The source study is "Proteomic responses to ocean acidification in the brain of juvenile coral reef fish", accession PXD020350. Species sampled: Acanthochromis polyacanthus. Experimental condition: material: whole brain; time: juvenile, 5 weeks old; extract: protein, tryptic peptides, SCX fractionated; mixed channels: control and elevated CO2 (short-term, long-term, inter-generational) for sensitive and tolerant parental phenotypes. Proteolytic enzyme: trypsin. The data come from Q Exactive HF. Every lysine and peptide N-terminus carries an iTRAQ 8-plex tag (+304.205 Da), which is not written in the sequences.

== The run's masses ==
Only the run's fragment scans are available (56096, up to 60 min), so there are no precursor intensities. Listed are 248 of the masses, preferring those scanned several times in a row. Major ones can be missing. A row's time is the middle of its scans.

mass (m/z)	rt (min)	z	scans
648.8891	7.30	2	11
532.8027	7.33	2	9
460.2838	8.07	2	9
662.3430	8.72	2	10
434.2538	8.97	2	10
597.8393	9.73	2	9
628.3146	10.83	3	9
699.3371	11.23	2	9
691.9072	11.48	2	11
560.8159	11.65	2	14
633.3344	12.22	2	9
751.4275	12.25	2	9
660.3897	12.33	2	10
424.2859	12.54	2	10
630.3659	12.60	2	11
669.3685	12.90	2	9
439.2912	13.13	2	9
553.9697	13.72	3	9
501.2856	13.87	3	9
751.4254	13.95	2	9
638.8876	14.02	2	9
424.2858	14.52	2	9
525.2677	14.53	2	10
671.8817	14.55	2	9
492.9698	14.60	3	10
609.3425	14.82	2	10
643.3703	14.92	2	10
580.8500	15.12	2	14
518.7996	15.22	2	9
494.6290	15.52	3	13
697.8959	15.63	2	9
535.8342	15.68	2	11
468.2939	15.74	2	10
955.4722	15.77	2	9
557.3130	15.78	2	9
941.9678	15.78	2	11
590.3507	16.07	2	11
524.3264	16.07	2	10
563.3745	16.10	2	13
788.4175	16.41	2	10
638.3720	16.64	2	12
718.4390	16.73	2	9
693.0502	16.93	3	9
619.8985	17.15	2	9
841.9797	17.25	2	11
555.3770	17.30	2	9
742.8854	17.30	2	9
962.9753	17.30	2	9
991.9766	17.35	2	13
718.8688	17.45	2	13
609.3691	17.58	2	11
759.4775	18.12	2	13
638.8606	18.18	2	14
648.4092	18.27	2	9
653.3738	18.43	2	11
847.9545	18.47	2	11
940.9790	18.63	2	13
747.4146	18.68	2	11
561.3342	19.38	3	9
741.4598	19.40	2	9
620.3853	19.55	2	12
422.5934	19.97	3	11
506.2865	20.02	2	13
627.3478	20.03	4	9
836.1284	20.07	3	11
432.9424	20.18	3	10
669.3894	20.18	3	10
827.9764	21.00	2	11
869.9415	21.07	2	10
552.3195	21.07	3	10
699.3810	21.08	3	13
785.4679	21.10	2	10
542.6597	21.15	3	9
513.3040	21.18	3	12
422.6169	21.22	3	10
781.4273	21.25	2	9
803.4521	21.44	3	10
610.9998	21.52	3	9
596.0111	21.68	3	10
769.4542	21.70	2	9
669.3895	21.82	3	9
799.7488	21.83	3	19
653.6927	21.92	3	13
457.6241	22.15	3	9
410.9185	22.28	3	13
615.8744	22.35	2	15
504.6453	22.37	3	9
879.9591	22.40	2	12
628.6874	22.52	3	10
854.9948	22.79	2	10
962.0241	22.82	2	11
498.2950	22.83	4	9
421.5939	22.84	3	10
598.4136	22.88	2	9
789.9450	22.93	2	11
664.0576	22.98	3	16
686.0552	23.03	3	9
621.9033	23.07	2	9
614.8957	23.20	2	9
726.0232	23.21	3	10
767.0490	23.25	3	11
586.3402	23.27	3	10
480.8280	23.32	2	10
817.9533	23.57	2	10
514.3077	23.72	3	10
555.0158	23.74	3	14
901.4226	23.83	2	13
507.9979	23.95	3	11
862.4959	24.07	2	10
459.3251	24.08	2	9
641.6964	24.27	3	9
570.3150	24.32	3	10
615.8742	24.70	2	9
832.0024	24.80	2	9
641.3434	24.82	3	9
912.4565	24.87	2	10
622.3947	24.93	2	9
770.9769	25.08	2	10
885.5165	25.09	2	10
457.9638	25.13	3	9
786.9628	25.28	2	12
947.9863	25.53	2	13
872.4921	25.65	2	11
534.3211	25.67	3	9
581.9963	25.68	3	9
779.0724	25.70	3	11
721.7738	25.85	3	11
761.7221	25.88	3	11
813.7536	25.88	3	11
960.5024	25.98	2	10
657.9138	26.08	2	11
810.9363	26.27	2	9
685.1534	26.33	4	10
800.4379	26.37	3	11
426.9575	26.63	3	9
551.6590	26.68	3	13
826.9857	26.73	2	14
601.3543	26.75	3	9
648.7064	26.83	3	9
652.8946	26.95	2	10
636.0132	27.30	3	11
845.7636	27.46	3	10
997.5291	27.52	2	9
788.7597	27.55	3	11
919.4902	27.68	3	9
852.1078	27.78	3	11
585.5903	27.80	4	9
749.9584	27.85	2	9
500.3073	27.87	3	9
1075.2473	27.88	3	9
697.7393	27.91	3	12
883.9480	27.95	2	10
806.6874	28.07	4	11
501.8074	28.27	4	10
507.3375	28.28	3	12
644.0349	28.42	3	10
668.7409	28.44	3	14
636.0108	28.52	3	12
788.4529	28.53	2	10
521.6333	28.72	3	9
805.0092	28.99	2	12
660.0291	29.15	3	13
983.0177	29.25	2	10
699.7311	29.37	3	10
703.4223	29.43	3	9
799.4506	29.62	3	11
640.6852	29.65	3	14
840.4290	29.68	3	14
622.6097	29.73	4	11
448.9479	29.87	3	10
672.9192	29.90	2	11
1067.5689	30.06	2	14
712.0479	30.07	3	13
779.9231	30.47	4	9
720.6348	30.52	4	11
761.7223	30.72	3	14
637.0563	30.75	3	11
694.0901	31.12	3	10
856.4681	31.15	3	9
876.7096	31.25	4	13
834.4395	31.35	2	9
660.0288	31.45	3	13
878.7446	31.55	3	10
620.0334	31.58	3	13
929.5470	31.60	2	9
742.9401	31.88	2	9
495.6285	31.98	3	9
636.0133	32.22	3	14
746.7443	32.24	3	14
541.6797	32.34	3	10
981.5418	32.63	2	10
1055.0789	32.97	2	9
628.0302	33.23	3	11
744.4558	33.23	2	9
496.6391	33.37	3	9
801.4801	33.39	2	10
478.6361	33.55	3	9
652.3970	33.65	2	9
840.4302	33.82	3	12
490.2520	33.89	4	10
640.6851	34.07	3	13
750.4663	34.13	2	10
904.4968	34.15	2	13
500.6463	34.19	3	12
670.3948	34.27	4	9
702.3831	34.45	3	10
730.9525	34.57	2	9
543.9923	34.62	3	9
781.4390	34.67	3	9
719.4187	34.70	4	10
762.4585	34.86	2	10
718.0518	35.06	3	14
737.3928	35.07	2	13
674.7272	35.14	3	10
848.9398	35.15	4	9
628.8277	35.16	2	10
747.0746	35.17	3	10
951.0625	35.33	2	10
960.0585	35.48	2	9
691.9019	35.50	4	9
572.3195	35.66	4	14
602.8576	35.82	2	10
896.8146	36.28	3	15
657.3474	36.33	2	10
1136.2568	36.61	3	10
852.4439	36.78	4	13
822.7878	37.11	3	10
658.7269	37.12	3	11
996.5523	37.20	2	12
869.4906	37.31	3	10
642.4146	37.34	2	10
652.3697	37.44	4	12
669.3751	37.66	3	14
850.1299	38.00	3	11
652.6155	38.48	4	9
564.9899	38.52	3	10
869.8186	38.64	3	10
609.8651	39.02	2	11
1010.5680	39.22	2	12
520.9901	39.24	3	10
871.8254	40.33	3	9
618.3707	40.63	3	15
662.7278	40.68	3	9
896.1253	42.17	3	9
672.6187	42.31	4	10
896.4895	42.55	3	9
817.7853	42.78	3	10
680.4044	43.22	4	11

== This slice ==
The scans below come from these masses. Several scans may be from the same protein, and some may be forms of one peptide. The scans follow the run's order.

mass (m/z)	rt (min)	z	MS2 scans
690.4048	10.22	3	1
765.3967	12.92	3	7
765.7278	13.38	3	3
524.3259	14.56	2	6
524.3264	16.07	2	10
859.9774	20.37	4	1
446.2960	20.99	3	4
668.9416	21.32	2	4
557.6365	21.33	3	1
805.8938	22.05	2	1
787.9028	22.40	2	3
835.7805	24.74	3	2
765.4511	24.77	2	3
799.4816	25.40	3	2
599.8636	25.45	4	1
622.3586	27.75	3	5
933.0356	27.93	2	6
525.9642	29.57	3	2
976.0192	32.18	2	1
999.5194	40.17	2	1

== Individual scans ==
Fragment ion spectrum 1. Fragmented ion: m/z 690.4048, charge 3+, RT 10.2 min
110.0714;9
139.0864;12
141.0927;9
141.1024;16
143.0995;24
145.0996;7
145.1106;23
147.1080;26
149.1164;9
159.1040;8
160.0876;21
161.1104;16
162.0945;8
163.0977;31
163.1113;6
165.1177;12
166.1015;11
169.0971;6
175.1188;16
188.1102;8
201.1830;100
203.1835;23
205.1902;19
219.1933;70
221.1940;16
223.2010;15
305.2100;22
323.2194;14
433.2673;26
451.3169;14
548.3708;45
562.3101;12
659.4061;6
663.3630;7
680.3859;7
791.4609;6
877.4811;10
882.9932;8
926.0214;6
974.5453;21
Matched peaks: 451.3169 y1; 548.3708 y2; 877.4811 y5; 974.5453 y6; 433.2673 b1; 562.3101 b2; 663.3630 b3; 659.4061 y3-H2O; 305.2100 whole tag
Top hit: QETKPAEEPK
Assignment confidence: very high, 99%
Source protein: Vesicle amine transport 1 (A0A3Q1EEF1)

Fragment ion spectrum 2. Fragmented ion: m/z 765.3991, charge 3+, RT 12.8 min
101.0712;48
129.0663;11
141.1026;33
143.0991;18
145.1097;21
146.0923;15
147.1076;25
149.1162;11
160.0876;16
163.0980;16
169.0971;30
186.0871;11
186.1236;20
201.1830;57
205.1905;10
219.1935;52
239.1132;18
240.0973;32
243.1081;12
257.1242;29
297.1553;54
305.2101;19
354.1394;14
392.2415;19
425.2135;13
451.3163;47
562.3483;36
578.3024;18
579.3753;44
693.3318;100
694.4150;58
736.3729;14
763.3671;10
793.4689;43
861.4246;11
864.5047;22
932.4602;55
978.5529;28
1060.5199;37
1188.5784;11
Matched peaks: 451.3163 y1; 579.3753 y2; 793.4689 y4; 864.5047 y5; 978.5529 y6; 392.2415 b1; 578.3024 b3; 693.3318 b4; 861.4246 b6; 932.4602 b7; 1060.5199 b8; 1188.5784 b9; 562.3483 y2-NH3; 141.1026 internal AP-CO; 169.0971 internal AP; 186.0871 internal NA; 243.1081 internal QN; 257.1242 internal QQ; 297.1553 internal PAQ; 425.2135 internal PAQQ; 101.0712 Imm-Q; 305.2101 whole tag
Top hit: SGEDAPAQQQNAVDQK
Assignment confidence: very high, 99%
Source protein: Vesicle amine transport 1 (A0A3Q1EEF1)

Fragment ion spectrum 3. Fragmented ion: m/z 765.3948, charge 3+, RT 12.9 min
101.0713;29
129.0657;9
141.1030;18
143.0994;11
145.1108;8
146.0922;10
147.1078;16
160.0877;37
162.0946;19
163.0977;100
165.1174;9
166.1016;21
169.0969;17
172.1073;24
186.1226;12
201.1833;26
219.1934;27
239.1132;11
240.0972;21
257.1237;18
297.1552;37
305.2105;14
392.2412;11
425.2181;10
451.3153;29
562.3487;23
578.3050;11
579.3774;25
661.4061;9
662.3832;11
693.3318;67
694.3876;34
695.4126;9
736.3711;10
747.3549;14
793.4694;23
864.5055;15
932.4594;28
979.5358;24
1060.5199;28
Same precursor as scan 2 and at about the same time. Shared peaks include scan 2's b3, b4, b7, b8, y1, y2, y4 and y5.
Matched peaks: 451.3153 y1; 579.3774 y2; 793.4694 y4; 864.5055 y5; 392.2412 b1; 578.3050 b3; 693.3318 b4; 932.4594 b7; 1060.5199 b8; 562.3487 y2-NH3; 297.1552 internal PAQ; 101.0713 Imm-Q; 305.2105 whole tag
Top hit: SGEDAPAQQQNAVDQK
Assignment confidence: very high, 99%
Source protein: Vesicle amine transport 1 (A0A3Q1EEF1)

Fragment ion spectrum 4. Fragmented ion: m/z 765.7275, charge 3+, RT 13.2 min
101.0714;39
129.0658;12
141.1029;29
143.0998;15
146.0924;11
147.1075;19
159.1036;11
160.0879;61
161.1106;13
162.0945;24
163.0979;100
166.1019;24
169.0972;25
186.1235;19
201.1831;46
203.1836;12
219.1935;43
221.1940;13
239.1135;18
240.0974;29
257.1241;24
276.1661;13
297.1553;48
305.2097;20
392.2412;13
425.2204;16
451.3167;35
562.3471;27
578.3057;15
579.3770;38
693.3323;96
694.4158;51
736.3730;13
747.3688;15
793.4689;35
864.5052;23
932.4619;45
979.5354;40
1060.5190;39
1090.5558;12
Relative to scan 2, the neutral mass is about 0.99 Da heavier. Shared peaks include scan 2's b3, b4, b7, b8, y1, y2, y4 and y5. Moved by the same mass: that scan's y6 to 979.5354.
Matched peaks: 451.3167 y1; 579.3770 y2; 793.4689 y4; 864.5052 y5; 979.5354 y6; 392.2412 b1; 578.3057 b3; 693.3323 b4; 932.4619 b7; 1060.5190 b8; 562.3471 y2-NH3; 1090.5558 y7-NH3; 297.1553 internal PAQ; 101.0714 Imm-Q; 305.2097 whole tag
Top hit: SGEDAPAQQQN(deam)AVDQK
Assignment confidence: very high, 98%
Source protein: Vesicle amine transport 1 (A0A3Q1EEF1)

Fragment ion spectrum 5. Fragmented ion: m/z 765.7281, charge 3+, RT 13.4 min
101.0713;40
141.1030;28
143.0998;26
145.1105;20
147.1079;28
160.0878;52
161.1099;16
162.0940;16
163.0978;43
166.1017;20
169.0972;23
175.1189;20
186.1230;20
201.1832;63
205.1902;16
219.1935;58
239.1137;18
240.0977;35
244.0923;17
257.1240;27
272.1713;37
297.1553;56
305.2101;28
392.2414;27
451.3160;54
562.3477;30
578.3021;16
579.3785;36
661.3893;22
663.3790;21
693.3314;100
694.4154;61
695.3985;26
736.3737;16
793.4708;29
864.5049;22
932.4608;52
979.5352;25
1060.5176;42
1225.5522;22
The same precursor as scan 4 and at about the same time. Shared peaks include scan 4's b4, b7, b8, y1, y2, y4, y5 and y6.
Matched peaks: 451.3160 y1; 579.3785 y2; 793.4708 y4; 864.5049 y5; 979.5352 y6; 392.2414 b1; 578.3021 b3; 693.3314 b4; 932.4608 b7; 1060.5176 b8; 562.3477 y2-NH3; 297.1553 internal PAQ; 101.0713 Imm-Q; 305.2101 whole tag
Top hit: SGEDAPAQQQN(deam)AVDQK
Assignment confidence: high, 95%
Source protein: Vesicle amine transport 1 (A0A3Q1EEF1)

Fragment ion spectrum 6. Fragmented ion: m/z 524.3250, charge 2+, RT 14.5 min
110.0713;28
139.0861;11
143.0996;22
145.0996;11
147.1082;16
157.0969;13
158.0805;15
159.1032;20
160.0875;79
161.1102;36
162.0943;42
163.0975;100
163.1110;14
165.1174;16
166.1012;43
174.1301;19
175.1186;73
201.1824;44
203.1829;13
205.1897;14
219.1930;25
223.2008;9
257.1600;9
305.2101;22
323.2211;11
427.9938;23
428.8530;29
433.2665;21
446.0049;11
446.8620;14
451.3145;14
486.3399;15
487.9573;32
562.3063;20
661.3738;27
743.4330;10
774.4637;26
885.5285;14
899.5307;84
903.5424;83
Matched peaks: 175.1186 y1; 486.3399 y4; 433.2665 b2; 562.3063 b3; 661.3738 b4; 774.4637 b5; 257.1600 y2-NH3; 305.2101 whole tag
Top hit: AGEVLVR
Assignment confidence: very high, 99%
Source protein: Vesicle amine transport 1 (A0A3Q1EEF1)

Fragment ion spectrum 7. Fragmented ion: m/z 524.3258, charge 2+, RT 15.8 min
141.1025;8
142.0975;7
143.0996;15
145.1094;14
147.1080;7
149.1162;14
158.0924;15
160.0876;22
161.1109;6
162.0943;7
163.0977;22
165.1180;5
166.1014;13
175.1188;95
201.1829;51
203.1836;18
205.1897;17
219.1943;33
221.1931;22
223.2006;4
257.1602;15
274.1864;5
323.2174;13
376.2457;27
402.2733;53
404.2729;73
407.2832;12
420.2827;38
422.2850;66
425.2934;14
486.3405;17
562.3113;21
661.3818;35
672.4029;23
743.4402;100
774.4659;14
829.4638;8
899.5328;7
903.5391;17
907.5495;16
The same precursor as scan 6. The peaks in common include scan 6's b3, b4, b5, y1 and y4.
Matched peaks: 175.1188 y1; 274.1864 y2; 486.3405 y4; 672.4029 y6; 376.2457 b1; 562.3113 b3; 661.3818 b4; 774.4659 b5; 158.0924 y1-NH3; 257.1602 y2-NH3
Top hit: AGEVLVR
Assignment confidence: very high, 98%
Source protein: Vesicle amine transport 1 (A0A3Q1EEF1)

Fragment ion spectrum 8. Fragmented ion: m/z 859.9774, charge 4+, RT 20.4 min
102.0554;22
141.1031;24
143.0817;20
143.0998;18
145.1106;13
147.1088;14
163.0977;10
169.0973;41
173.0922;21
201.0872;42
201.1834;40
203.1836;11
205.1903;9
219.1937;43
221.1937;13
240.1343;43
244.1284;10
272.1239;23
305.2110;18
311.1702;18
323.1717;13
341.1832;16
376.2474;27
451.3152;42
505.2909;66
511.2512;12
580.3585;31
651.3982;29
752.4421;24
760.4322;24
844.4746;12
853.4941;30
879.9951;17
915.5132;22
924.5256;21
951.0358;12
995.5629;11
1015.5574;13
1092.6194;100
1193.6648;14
Matched peaks: 451.3152 y1; 580.3585 y2; 651.3982 y3; 752.4421 y4; 853.4941 y5; 924.5256 y6; 995.5629 y7; 1092.6194 y8; 1193.6648 y9; 376.2474 b1; 505.2909 b2; 760.4322 b9(2+); 844.4746 b11(2+); 879.9951 b12(2+); 915.5132 b13(2+); 951.0358 b14(2+); 1015.5574 b15(2+); 141.1031 internal AP-CO; 143.0817 internal AA; 169.0973 internal AP; 173.0922 internal AT; 201.0872 internal AE; 240.1343 internal APA; 244.1284 internal AAT; 272.1239 internal AAE; 311.1702 internal APAA; 341.1832 internal AATP; 511.2512 internal PAAAAE; 102.0554 Imm-E; 305.2110 whole tag
Top hit: AEPPKTESAPAAAAEAAATPAATTAEK via the M+1 peak
Assignment confidence: very high, 99%
Source protein: Vesicle amine transport 1 (A0A3Q1EEF1)

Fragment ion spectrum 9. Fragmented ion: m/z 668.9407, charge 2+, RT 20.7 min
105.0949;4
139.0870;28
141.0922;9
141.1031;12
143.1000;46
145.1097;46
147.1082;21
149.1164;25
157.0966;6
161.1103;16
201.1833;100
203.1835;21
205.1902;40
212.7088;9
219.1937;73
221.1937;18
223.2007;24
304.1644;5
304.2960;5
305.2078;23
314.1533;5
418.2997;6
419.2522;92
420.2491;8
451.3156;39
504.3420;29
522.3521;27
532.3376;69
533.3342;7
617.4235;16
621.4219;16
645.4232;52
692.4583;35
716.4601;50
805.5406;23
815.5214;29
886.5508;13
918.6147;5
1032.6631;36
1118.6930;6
Matched peaks: 451.3156 y1; 522.3521 y2; 621.4219 y3; 692.4583 y4; 805.5406 y5; 918.6147 y6; 419.2522 b1; 532.3376 b2; 645.4232 b3; 716.4601 b4; 815.5214 b5; 886.5508 b6; 504.3420 a2; 617.4235 a3
Top hit: NLIAVAK
Assignment confidence: very high, 99%
Source protein: Vesicle amine transport 1 (A0A3Q1EEF1)

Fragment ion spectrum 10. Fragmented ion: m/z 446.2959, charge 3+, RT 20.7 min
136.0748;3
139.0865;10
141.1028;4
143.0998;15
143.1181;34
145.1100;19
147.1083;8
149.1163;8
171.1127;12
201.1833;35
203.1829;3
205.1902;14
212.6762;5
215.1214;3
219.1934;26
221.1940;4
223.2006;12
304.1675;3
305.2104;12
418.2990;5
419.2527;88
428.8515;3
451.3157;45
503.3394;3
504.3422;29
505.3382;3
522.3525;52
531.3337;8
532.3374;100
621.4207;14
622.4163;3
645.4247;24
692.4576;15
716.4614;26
Same neutral mass as scan 9, in a different charge state and at about the same time. Shared peaks include that scan's b1, b2, b3, b4, y1, y2, y3 and y4.
Matched peaks: 451.3157 y1; 522.3525 y2; 621.4207 y3; 692.4576 y4; 419.2527 b1; 532.3374 b2; 645.4247 b3; 716.4614 b4; 504.3422 a2; 143.1181 internal AV-CO; 171.1127 internal AV; 305.2104 whole tag
Top hit: NLIAVAK
Assignment confidence: very high, 99%
Source protein: Vesicle amine transport 1 (A0A3Q1EEF1)

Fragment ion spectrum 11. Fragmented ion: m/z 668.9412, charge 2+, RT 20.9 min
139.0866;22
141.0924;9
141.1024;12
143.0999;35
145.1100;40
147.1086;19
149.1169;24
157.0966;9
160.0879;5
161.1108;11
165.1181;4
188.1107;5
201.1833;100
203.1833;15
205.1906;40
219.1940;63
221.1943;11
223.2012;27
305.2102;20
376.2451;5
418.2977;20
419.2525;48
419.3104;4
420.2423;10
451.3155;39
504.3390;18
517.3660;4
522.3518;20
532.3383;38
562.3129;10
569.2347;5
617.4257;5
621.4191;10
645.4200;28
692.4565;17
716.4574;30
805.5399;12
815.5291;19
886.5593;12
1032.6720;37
The same precursor as scan 9 and at about the same time. The peaks in common include scan 9's b4, b5, b6, y1, y2, y3, y4 and y5.
Matched peaks: 451.3155 y1; 522.3518 y2; 621.4191 y3; 692.4565 y4; 805.5399 y5; 419.2525 b1; 532.3383 b2; 645.4200 b3; 716.4574 b4; 815.5291 b5; 886.5593 b6; 504.3390 a2; 617.4257 a3; 305.2102 whole tag
Top hit: NLIAVAK
Assignment confidence: very high, 99%
Source protein: Vesicle amine transport 1 (A0A3Q1EEF1)

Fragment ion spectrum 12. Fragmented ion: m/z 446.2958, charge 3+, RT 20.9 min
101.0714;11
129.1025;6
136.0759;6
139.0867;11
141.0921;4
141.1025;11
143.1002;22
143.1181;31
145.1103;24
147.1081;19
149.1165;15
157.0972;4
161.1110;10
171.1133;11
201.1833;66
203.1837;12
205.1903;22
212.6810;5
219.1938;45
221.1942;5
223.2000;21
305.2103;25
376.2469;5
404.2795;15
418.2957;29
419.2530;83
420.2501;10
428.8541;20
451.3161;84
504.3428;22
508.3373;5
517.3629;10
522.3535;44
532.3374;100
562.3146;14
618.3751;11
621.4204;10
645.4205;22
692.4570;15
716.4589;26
The same precursor as scan 10 and at about the same time. Shared peaks include scan 10's b1, b2, b3, b4, y1, y2, y3 and y4.
Matched peaks: 451.3161 y1; 522.3535 y2; 621.4204 y3; 692.4570 y4; 419.2530 b1; 532.3374 b2; 645.4205 b3; 716.4589 b4; 504.3428 a2; 143.1181 internal AV-CO; 171.1133 internal AV; 305.2103 whole tag
Top hit: NLIAVAK
Assignment confidence: very high, 99%
Source protein: Vesicle amine transport 1 (A0A3Q1EEF1)

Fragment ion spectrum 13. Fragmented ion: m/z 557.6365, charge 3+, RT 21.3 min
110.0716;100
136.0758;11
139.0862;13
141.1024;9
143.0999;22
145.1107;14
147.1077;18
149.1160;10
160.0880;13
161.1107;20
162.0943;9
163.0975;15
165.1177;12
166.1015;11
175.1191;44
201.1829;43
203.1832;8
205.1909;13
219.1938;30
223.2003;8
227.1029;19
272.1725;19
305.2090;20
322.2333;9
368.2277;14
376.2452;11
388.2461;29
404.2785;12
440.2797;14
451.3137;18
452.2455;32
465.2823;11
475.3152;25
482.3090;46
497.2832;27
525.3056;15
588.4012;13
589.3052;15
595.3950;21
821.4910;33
Matched peaks: 175.1191 y1; 482.3090 y4; 595.3950 y5; 821.4910 y7; 452.2455 b1; 589.3052 b2; 368.2277 y3-NH3; 465.2823 y4-NH3; 525.3056 b2-CH4SO; 110.0716 Imm-H
Top hit: M(ox)HFNPELPPLR
Assignment confidence: very high, 99%
Source protein: Amine oxidase (A0A3Q1EY66)

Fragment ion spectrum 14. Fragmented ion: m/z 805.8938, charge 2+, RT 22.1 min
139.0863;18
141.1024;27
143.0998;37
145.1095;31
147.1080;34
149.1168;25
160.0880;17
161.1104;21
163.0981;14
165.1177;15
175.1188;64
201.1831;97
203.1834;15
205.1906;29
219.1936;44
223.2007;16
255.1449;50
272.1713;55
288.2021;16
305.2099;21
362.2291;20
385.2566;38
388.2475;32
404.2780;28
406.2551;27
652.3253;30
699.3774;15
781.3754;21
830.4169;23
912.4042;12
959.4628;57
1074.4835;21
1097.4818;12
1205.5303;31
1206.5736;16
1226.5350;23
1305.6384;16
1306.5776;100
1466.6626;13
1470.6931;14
Matched peaks: 175.1188 y1; 272.1713 y2; 385.2566 y3; 699.3774 y6; 830.4169 y7; 959.4628 y8; 1074.4835 y9; 1205.5303 y10; 406.2551 b1; 652.3253 b3; 781.3754 b4; 912.4042 b5; 1097.4818 b7; 1226.5350 b8; 255.1449 y2-NH3; 305.2099 whole tag
Top hit: TMDEMGQEIPR
Assignment confidence: very high, 99%
Source protein: Amine oxidase (A0A3Q1EY66)

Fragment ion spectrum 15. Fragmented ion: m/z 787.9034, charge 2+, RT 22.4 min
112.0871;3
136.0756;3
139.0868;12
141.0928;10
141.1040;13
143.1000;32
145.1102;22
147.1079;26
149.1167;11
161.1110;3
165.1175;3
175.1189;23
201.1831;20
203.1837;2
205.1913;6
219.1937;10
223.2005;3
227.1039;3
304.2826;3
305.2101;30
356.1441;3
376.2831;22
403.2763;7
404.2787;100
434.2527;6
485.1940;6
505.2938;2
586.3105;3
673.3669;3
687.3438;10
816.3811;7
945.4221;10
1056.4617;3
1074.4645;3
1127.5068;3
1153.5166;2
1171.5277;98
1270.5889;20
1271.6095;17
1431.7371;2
Matched peaks: 175.1189 y1; 687.3438 y5; 816.3811 y6; 945.4221 y7; 1074.4645 y8; 1171.5277 y9; 404.2787 b1; 1056.4617 y8-H2O; 1153.5166 y9-H2O; 376.2831 a1; 356.1441 internal PEE; 112.0871 Imm-R-NH3; 136.0756 Imm-Y; 305.2101 whole tag
Top hit: VPEEETFTYR
Assignment confidence: very high, 99%
Source protein: Vesicle amine transport 1 (A0A3Q1EEF1)

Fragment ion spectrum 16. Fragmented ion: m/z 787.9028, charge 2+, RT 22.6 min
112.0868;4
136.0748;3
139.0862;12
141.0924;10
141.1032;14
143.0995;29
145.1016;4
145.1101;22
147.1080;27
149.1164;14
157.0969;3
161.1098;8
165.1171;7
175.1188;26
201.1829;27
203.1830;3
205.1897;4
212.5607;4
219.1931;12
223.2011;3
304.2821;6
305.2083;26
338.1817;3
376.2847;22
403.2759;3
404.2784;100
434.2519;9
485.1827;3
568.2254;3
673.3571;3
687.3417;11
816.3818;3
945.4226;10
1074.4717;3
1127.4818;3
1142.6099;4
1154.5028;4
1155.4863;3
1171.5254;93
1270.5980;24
Same precursor as scan 15 and at about the same time. Recurring here: scan 15's b1, y1, y5, y6, y7, y8 and y9.
Matched peaks: 175.1188 y1; 338.1817 y2; 687.3417 y5; 816.3818 y6; 945.4226 y7; 1074.4717 y8; 1171.5254 y9; 404.2784 b1; 1154.5028 y9-NH3; 376.2847 a1; 485.1827 internal PEEE; 112.0868 Imm-R-NH3; 136.0748 Imm-Y
Top hit: VPEEETFTYR
Assignment confidence: very high, 99%
Source protein: Vesicle amine transport 1 (A0A3Q1EEF1)

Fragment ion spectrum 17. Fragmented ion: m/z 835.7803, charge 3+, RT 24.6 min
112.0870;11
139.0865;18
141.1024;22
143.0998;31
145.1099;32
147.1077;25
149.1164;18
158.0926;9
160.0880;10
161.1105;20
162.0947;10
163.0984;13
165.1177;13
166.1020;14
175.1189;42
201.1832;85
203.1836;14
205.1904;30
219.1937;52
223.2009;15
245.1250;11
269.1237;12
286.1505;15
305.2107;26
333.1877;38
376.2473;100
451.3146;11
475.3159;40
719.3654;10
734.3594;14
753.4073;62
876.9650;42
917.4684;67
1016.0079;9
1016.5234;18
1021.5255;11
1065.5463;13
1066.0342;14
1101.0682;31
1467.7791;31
Matched peaks: 175.1189 y1; 333.1877 y3; 719.3654 y7; 917.4684 y9; 1467.7791 y15; 876.9650 y17(2+); 1016.0079 y19(2+); 1065.5463 y20(2+); 376.2473 b1; 475.3159 b2; 753.4073 b4; 158.0926 y1-NH3; 245.1250 y2-NH3; 1021.5255 b6-NH3; 286.1505 internal ER; 112.0870 Imm-R-NH3; 305.2107 whole tag
Top hit: AVYDERPPGSLVPTSVAEASR
Assignment confidence: high, 90%
Source protein: WD repeat domain 13 (A0A3Q1G464)

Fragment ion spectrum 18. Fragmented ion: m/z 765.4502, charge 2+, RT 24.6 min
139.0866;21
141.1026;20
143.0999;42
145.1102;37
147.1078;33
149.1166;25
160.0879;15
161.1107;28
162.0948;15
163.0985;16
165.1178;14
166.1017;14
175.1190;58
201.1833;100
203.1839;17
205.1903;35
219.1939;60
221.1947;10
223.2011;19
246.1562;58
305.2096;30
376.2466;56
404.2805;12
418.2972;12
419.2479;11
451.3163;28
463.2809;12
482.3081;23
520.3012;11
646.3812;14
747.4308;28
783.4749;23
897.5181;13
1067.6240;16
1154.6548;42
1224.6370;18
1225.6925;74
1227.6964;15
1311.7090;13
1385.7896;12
Matched peaks: 175.1190 y1; 246.1562 y2; 783.4749 y7; 897.5181 y8; 1067.6240 y10; 1154.6548 y11; 376.2466 b1; 463.2809 b2; 520.3012 b3; 747.4308 b5
Top hit: ASGLNPVVLEAR
Assignment confidence: very high, 99%
Source protein: Amine oxidase (A0A3Q1EY66)

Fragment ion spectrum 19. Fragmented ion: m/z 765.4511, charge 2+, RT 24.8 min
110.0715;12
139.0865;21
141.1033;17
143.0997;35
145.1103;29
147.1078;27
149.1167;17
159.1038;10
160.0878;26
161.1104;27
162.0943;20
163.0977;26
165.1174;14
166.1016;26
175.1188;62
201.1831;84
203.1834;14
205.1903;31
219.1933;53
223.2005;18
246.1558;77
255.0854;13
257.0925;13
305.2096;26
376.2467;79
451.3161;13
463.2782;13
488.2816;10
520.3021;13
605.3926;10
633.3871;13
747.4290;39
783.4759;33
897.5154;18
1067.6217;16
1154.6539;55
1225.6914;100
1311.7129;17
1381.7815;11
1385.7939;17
Same precursor as scan 18 and at about the same time. Recurring here: that scan's b3, b5, y1, y2, y7, y8, y10 and y11.
Matched peaks: 175.1188 y1; 246.1558 y2; 488.2816 y4; 783.4759 y7; 897.5154 y8; 1067.6217 y10; 1154.6539 y11; 376.2467 b1; 463.2782 b2; 520.3021 b3; 633.3871 b4; 747.4290 b5; 605.3926 a4; 305.2096 whole tag
Top hit: ASGLNPVVLEAR
Assignment confidence: very high, 99%
Source protein: Amine oxidase (A0A3Q1EY66)

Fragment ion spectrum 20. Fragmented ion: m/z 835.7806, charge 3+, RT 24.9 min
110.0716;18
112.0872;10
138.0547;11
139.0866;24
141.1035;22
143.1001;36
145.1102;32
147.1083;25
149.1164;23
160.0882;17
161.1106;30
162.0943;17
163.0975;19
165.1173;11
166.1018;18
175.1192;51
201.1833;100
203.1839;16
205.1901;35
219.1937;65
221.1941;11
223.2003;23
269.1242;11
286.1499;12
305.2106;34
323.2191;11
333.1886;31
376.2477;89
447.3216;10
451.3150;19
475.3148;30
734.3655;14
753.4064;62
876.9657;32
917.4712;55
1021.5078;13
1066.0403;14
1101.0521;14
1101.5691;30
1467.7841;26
The same precursor as scan 17 and at about the same time. Recurring here: scan 17's b1, b2, b4, y1, y3, y9, y15 and y17(2+).
Matched peaks: 175.1192 y1; 333.1886 y3; 917.4712 y9; 1467.7841 y15; 876.9657 y17(2+); 376.2477 b1; 475.3148 b2; 753.4064 b4; 447.3216 a2; 112.0872 Imm-R-NH3; 305.2106 whole tag
Top hit: AVYDERPPGSLVPTSVAEASR
Assignment confidence: high, 90%
Source protein: WD repeat domain 13 (A0A3Q1G464)

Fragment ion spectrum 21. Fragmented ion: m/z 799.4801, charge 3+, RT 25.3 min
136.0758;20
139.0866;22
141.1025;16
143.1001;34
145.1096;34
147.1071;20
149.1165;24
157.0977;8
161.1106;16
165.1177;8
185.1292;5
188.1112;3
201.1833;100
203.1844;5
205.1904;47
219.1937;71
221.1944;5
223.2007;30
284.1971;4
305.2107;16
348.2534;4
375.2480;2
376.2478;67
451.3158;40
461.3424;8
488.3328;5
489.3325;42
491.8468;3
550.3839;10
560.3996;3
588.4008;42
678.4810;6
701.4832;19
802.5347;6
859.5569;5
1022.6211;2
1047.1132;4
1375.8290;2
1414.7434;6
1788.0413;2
Matched peaks: 451.3158 y1; 550.3839 y2; 491.8468 y3(2+); 376.2478 b1; 489.3325 b2; 588.4008 b3; 701.4832 b4; 802.5347 b5; 859.5569 b6; 1022.6211 b7; 1414.7434 b11; 348.2534 a1; 461.3424 a2; 560.3996 a3; 136.0758 Imm-Y; 305.2107 whole tag
Top hit: ALVLTGYGGYDKVK
Assignment confidence: very high, 99%
Source protein: Vesicle amine transport 1 (A0A3Q1EEF1)

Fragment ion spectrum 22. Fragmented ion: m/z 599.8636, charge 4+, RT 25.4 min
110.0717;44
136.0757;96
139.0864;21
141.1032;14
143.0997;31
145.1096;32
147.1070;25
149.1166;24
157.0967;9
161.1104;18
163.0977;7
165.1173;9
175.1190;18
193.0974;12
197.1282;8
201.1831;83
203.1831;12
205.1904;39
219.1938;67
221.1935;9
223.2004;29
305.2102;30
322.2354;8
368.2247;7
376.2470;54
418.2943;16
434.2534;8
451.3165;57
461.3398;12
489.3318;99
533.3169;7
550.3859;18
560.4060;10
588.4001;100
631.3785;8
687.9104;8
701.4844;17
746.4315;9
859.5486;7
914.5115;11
The same neutral mass as scan 21, at another charge and at about the same time. Shared peaks include that scan's b1, b2, b3, b4, b6, y1 and y2.
Matched peaks: 451.3165 y1; 550.3859 y2; 687.9104 y7(2+); 376.2470 b1; 489.3318 b2; 588.4001 b3; 701.4844 b4; 859.5486 b6; 461.3398 a2; 560.4060 a3; 136.0757 Imm-Y; 305.2102 whole tag
Top hit: ALVLTGYGGYDKVK
Assignment confidence: very high, 99%
Source protein: Vesicle amine transport 1 (A0A3Q1EEF1)

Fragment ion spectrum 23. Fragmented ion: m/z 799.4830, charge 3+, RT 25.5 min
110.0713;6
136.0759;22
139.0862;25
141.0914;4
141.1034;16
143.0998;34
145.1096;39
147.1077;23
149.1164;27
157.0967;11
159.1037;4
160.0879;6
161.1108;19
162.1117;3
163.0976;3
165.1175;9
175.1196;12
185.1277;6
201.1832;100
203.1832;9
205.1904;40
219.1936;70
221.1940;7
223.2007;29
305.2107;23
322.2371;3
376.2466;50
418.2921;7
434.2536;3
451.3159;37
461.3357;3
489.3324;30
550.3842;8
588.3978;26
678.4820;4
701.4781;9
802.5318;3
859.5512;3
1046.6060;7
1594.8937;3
The same neutral mass as scan 22, in a different charge state and at about the same time. Recurring here: scan 22's b1, b2, b3, b4, b6, y1 and y2.
Matched peaks: 451.3159 y1; 550.3842 y2; 1594.8937 y9; 376.2466 b1; 489.3324 b2; 588.3978 b3; 701.4781 b4; 802.5318 b5; 859.5512 b6; 461.3357 a2; 136.0759 Imm-Y; 305.2107 whole tag
Top hit: ALVLTGYGGYDKVK
Assignment confidence: very high, 99%
Source protein: Vesicle amine transport 1 (A0A3Q1EEF1)

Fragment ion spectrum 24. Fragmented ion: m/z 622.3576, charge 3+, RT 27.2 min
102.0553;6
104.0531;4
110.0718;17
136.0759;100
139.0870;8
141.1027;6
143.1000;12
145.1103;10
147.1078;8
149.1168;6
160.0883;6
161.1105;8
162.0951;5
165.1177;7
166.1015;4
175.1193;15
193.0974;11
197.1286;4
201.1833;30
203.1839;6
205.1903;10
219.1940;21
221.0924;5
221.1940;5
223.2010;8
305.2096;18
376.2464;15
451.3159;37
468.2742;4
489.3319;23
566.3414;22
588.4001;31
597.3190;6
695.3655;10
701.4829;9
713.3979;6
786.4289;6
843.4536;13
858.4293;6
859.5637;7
Against scan 21, this peptide measures about 531.37 Da lighter. Recurring here: that scan's b1, b2, b3, b4, b6 and y1.
Matched peaks: 451.3159 y1; 566.3414 y2; 786.4289 y4; 843.4536 y5; 376.2464 b1; 489.3319 b2; 588.4001 b3; 701.4829 b4; 859.5637 b6; 193.0974 internal GY-CO; 221.0924 internal GY; 136.0759 Imm-Y; 305.2096 whole tag
Top hit: ALVLTGYGGYDK
Assignment confidence: very high, 99%
Source protein: Vesicle amine transport 1 (A0A3Q1EEF1)

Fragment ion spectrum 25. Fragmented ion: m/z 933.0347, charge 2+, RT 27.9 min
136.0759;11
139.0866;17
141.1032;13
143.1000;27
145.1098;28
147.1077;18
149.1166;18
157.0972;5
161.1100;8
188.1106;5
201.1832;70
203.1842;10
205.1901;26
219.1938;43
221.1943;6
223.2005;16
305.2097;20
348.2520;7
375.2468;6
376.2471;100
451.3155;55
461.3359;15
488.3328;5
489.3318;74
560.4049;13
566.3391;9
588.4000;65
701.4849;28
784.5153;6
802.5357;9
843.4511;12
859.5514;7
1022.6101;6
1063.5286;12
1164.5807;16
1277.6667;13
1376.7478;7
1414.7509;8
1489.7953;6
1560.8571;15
The same neutral mass as scan 24, at another charge. The peaks in common include scan 24's b1, b2, b3, b4, b6, y1, y2 and y5.
Matched peaks: 451.3155 y1; 566.3391 y2; 843.4511 y5; 1063.5286 y7; 1164.5807 y8; 1277.6667 y9; 1376.7478 y10; 1489.7953 y11; 376.2471 b1; 489.3318 b2; 588.4000 b3; 701.4849 b4; 802.5357 b5; 859.5514 b6; 1022.6101 b7; 1414.7509 b11; 784.5153 b5-H2O; 348.2520 a1; 461.3359 a2; 560.4049 a3; 136.0759 Imm-Y; 305.2097 whole tag
Top hit: ALVLTGYGGYDK
Assignment confidence: very high, 99%
Source protein: Vesicle amine transport 1 (A0A3Q1EEF1)

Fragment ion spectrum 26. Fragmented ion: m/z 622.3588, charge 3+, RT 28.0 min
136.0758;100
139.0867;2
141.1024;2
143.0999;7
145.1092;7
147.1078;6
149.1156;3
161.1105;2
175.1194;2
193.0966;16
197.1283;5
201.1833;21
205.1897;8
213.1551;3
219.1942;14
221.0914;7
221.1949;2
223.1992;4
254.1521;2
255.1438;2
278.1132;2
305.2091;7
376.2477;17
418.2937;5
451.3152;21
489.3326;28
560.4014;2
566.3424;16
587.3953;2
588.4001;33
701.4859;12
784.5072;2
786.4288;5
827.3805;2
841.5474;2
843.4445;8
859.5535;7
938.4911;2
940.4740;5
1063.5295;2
Same neutral mass as scan 25, at another charge and at about the same time. Shared peaks include scan 25's b2, b3, b4, b6, y1, y2, y5 and y7.
Matched peaks: 451.3152 y1; 566.3424 y2; 786.4288 y4; 843.4445 y5; 1063.5295 y7; 376.2477 b1; 489.3326 b2; 588.4001 b3; 701.4859 b4; 859.5535 b6; 841.5474 b6-H2O; 560.4014 a3; 193.0966 internal GY-CO; 221.0914 internal GY; 278.1132 internal GYG; 136.0758 Imm-Y; 305.2091 whole tag
Top hit: ALVLTGYGGYDK
Assignment confidence: very high, 99%
Source protein: Vesicle amine transport 1 (A0A3Q1EEF1)

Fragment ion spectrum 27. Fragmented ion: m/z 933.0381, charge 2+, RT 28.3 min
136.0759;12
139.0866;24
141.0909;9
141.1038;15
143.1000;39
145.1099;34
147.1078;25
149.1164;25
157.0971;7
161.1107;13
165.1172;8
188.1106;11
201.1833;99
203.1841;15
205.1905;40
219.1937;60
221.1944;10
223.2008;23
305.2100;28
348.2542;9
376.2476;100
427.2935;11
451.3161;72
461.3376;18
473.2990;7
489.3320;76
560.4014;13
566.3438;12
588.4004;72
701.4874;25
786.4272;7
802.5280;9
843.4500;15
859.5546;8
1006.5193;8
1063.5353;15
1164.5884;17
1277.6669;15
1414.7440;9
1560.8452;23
Same precursor as scan 25 and at about the same time. Recurring here: that scan's b6, b11, y1, y2, y5, y7, y8 and y9.
Matched peaks: 451.3161 y1; 566.3438 y2; 786.4272 y4; 843.4500 y5; 1006.5193 y6; 1063.5353 y7; 1164.5884 y8; 1277.6669 y9; 376.2476 b1; 489.3320 b2; 588.4004 b3; 701.4874 b4; 802.5280 b5; 859.5546 b6; 1414.7440 b11; 348.2542 a1; 461.3376 a2; 560.4014 a3; 427.2935 internal LVLT; 136.0759 Imm-Y; 305.2100 whole tag
Top hit: ALVLTGYGGYDK
Assignment confidence: very high, 99%
Source protein: Vesicle amine transport 1 (A0A3Q1EEF1)

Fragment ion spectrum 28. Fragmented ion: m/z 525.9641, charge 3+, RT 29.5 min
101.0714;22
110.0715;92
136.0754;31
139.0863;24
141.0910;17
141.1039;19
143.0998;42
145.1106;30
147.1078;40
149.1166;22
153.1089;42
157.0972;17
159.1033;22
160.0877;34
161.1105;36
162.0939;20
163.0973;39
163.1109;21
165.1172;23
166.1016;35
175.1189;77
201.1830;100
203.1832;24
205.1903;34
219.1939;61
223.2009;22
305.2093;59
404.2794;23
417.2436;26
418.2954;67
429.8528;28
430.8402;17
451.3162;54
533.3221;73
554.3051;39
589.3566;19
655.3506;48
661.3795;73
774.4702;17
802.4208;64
Matched peaks: 175.1189 y1; 417.2436 y3; 554.3051 y4; 655.3506 y5; 802.4208 y6; 418.2954 b1; 533.3221 b2; 661.3795 b3; 774.4702 b4; 101.0714 Imm-Q; 110.0715 Imm-H; 305.2093 whole tag
Top hit: IDQIFTHLER
Assignment confidence: very high, 99%
Source protein: Golgi SNAP receptor complex member 2 (A0A3Q1FQ58)

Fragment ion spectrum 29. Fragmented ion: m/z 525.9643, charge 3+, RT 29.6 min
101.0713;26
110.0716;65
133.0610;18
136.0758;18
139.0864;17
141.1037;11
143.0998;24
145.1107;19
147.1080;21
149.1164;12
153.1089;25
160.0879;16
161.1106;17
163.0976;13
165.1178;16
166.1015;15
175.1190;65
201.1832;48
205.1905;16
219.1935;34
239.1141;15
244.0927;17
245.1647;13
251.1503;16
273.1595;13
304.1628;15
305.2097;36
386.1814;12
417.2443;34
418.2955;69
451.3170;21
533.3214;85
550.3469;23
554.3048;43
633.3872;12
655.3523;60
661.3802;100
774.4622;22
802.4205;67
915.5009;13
The same precursor as scan 28 and at about the same time. The peaks in common include that scan's b2, b3, b4, y1, y3, y4, y5 and y6.
Matched peaks: 175.1190 y1; 304.1628 y2; 417.2443 y3; 554.3048 y4; 655.3523 y5; 802.4205 y6; 915.5009 y7; 418.2955 b1; 533.3214 b2; 661.3802 b3; 774.4622 b4; 633.3872 a3; 239.1141 internal TH; 244.0927 internal DQ; 251.1503 internal HL; 386.1814 internal FTH; 101.0713 Imm-Q; 110.0716 Imm-H; 305.2097 whole tag
Top hit: IDQIFTHLER
Assignment confidence: very high, 99%
Source protein: Golgi SNAP receptor complex member 2 (A0A3Q1FQ58)

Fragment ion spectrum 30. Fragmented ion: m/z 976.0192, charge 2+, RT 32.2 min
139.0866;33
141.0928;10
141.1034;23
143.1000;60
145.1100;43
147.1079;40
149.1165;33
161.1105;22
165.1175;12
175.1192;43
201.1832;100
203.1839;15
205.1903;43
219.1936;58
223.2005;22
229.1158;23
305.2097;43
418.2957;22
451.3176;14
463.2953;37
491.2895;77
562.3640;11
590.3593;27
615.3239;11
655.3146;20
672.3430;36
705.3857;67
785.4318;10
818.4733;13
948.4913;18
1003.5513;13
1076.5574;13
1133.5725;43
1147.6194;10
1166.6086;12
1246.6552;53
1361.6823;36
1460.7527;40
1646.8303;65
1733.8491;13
Matched peaks: 175.1192 y1; 615.3239 y5; 672.3430 y6; 785.4318 y7; 948.4913 y8; 1076.5574 y10; 1133.5725 y11; 1246.6552 y12; 1361.6823 y13; 1460.7527 y14; 491.2895 b1; 590.3593 b2; 705.3857 b3; 818.4733 b4; 1003.5513 b7; 1166.6086 b8; 655.3146 y6-NH3; 463.2953 a1; 562.3640 a2
Top hit: WVDLGGAYIGPTQNR
Assignment confidence: very high, 99%
Source protein: Amine oxidase (A0A3Q1EY66)

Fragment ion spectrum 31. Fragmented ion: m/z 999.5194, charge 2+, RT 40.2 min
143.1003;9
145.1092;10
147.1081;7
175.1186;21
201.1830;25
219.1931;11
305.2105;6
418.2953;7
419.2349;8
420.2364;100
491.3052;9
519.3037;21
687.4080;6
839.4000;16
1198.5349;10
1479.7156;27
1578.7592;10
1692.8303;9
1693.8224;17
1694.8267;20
Matched peaks: 175.1186 y1; 839.4000 y6; 1198.5349 y9; 1479.7156 y12; 420.2364 b1; 519.3037 b2; 491.3052 a2; 305.2105 whole tag
Top hit: DVPALPFDTTFWER
Assignment confidence: high, 90%
Source protein: Amine oxidase (A0A3Q1EY66)

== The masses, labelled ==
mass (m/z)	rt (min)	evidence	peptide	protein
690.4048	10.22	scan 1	QETKPAEEPK	Vesicle amine transport 1 (A0A3Q1EEF1)
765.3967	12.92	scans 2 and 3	SGEDAPAQQQNAVDQK	Vesicle amine transport 1 (A0A3Q1EEF1)
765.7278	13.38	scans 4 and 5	SGEDAPAQQQN(deam)AVDQK	Vesicle amine transport 1 (A0A3Q1EEF1)
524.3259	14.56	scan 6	AGEVLVR	Vesicle amine transport 1 (A0A3Q1EEF1)
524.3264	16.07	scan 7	AGEVLVR	Vesicle amine transport 1 (A0A3Q1EEF1)
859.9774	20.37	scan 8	AEPPKTESAPAAAAEAAATPAATTAEK via the M+1 peak	Vesicle amine transport 1 (A0A3Q1EEF1)
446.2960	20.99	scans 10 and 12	NLIAVAK	Vesicle amine transport 1 (A0A3Q1EEF1)
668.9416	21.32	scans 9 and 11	NLIAVAK	Vesicle amine transport 1 (A0A3Q1EEF1)
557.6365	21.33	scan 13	M(ox)HFNPELPPLR	Amine oxidase (A0A3Q1EY66)
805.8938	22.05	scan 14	TMDEMGQEIPR	Amine oxidase (A0A3Q1EY66)
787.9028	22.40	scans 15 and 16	VPEEETFTYR	Vesicle amine transport 1 (A0A3Q1EEF1)
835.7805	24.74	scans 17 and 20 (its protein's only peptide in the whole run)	AVYDERPPGSLVPTSVAEASR	WD repeat domain 13 (A0A3Q1G464) (rests on one peptide)
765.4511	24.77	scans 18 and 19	ASGLNPVVLEAR	Amine oxidase (A0A3Q1EY66)
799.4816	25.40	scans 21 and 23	ALVLTGYGGYDKVK	Vesicle amine transport 1 (A0A3Q1EEF1)
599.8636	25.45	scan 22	ALVLTGYGGYDKVK	Vesicle amine transport 1 (A0A3Q1EEF1)
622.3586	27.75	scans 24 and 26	ALVLTGYGGYDK	Vesicle amine transport 1 (A0A3Q1EEF1)
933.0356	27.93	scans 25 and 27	ALVLTGYGGYDK	Vesicle amine transport 1 (A0A3Q1EEF1)
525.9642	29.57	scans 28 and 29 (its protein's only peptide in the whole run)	IDQIFTHLER	Golgi SNAP receptor complex member 2 (A0A3Q1FQ58) (rests on one peptide)
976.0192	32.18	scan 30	WVDLGGAYIGPTQNR	Amine oxidase (A0A3Q1EY66)
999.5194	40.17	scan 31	DVPALPFDTTFWER	Amine oxidase (A0A3Q1EY66)

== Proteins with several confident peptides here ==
- Scans 1, 2, 3, 4, 5, 6, 7, 8, 9, 10, 11, 12, 15, 16, 21, 22, 23, 24, 25, 26 and 27: 8 peptides of Vesicle amine transport 1 (A0A3Q1EEF1). These scans cover residues 2-78, 90-96 and 311-317 of its 544 residues.
- Scans 13, 14, 18, 19, 30 and 31: 5 peptides of Amine oxidase (A0A3Q1EY66). These scans cover residues 28-39, 56-70, 124-134, 275-285 and 474-487 of its 524 residues.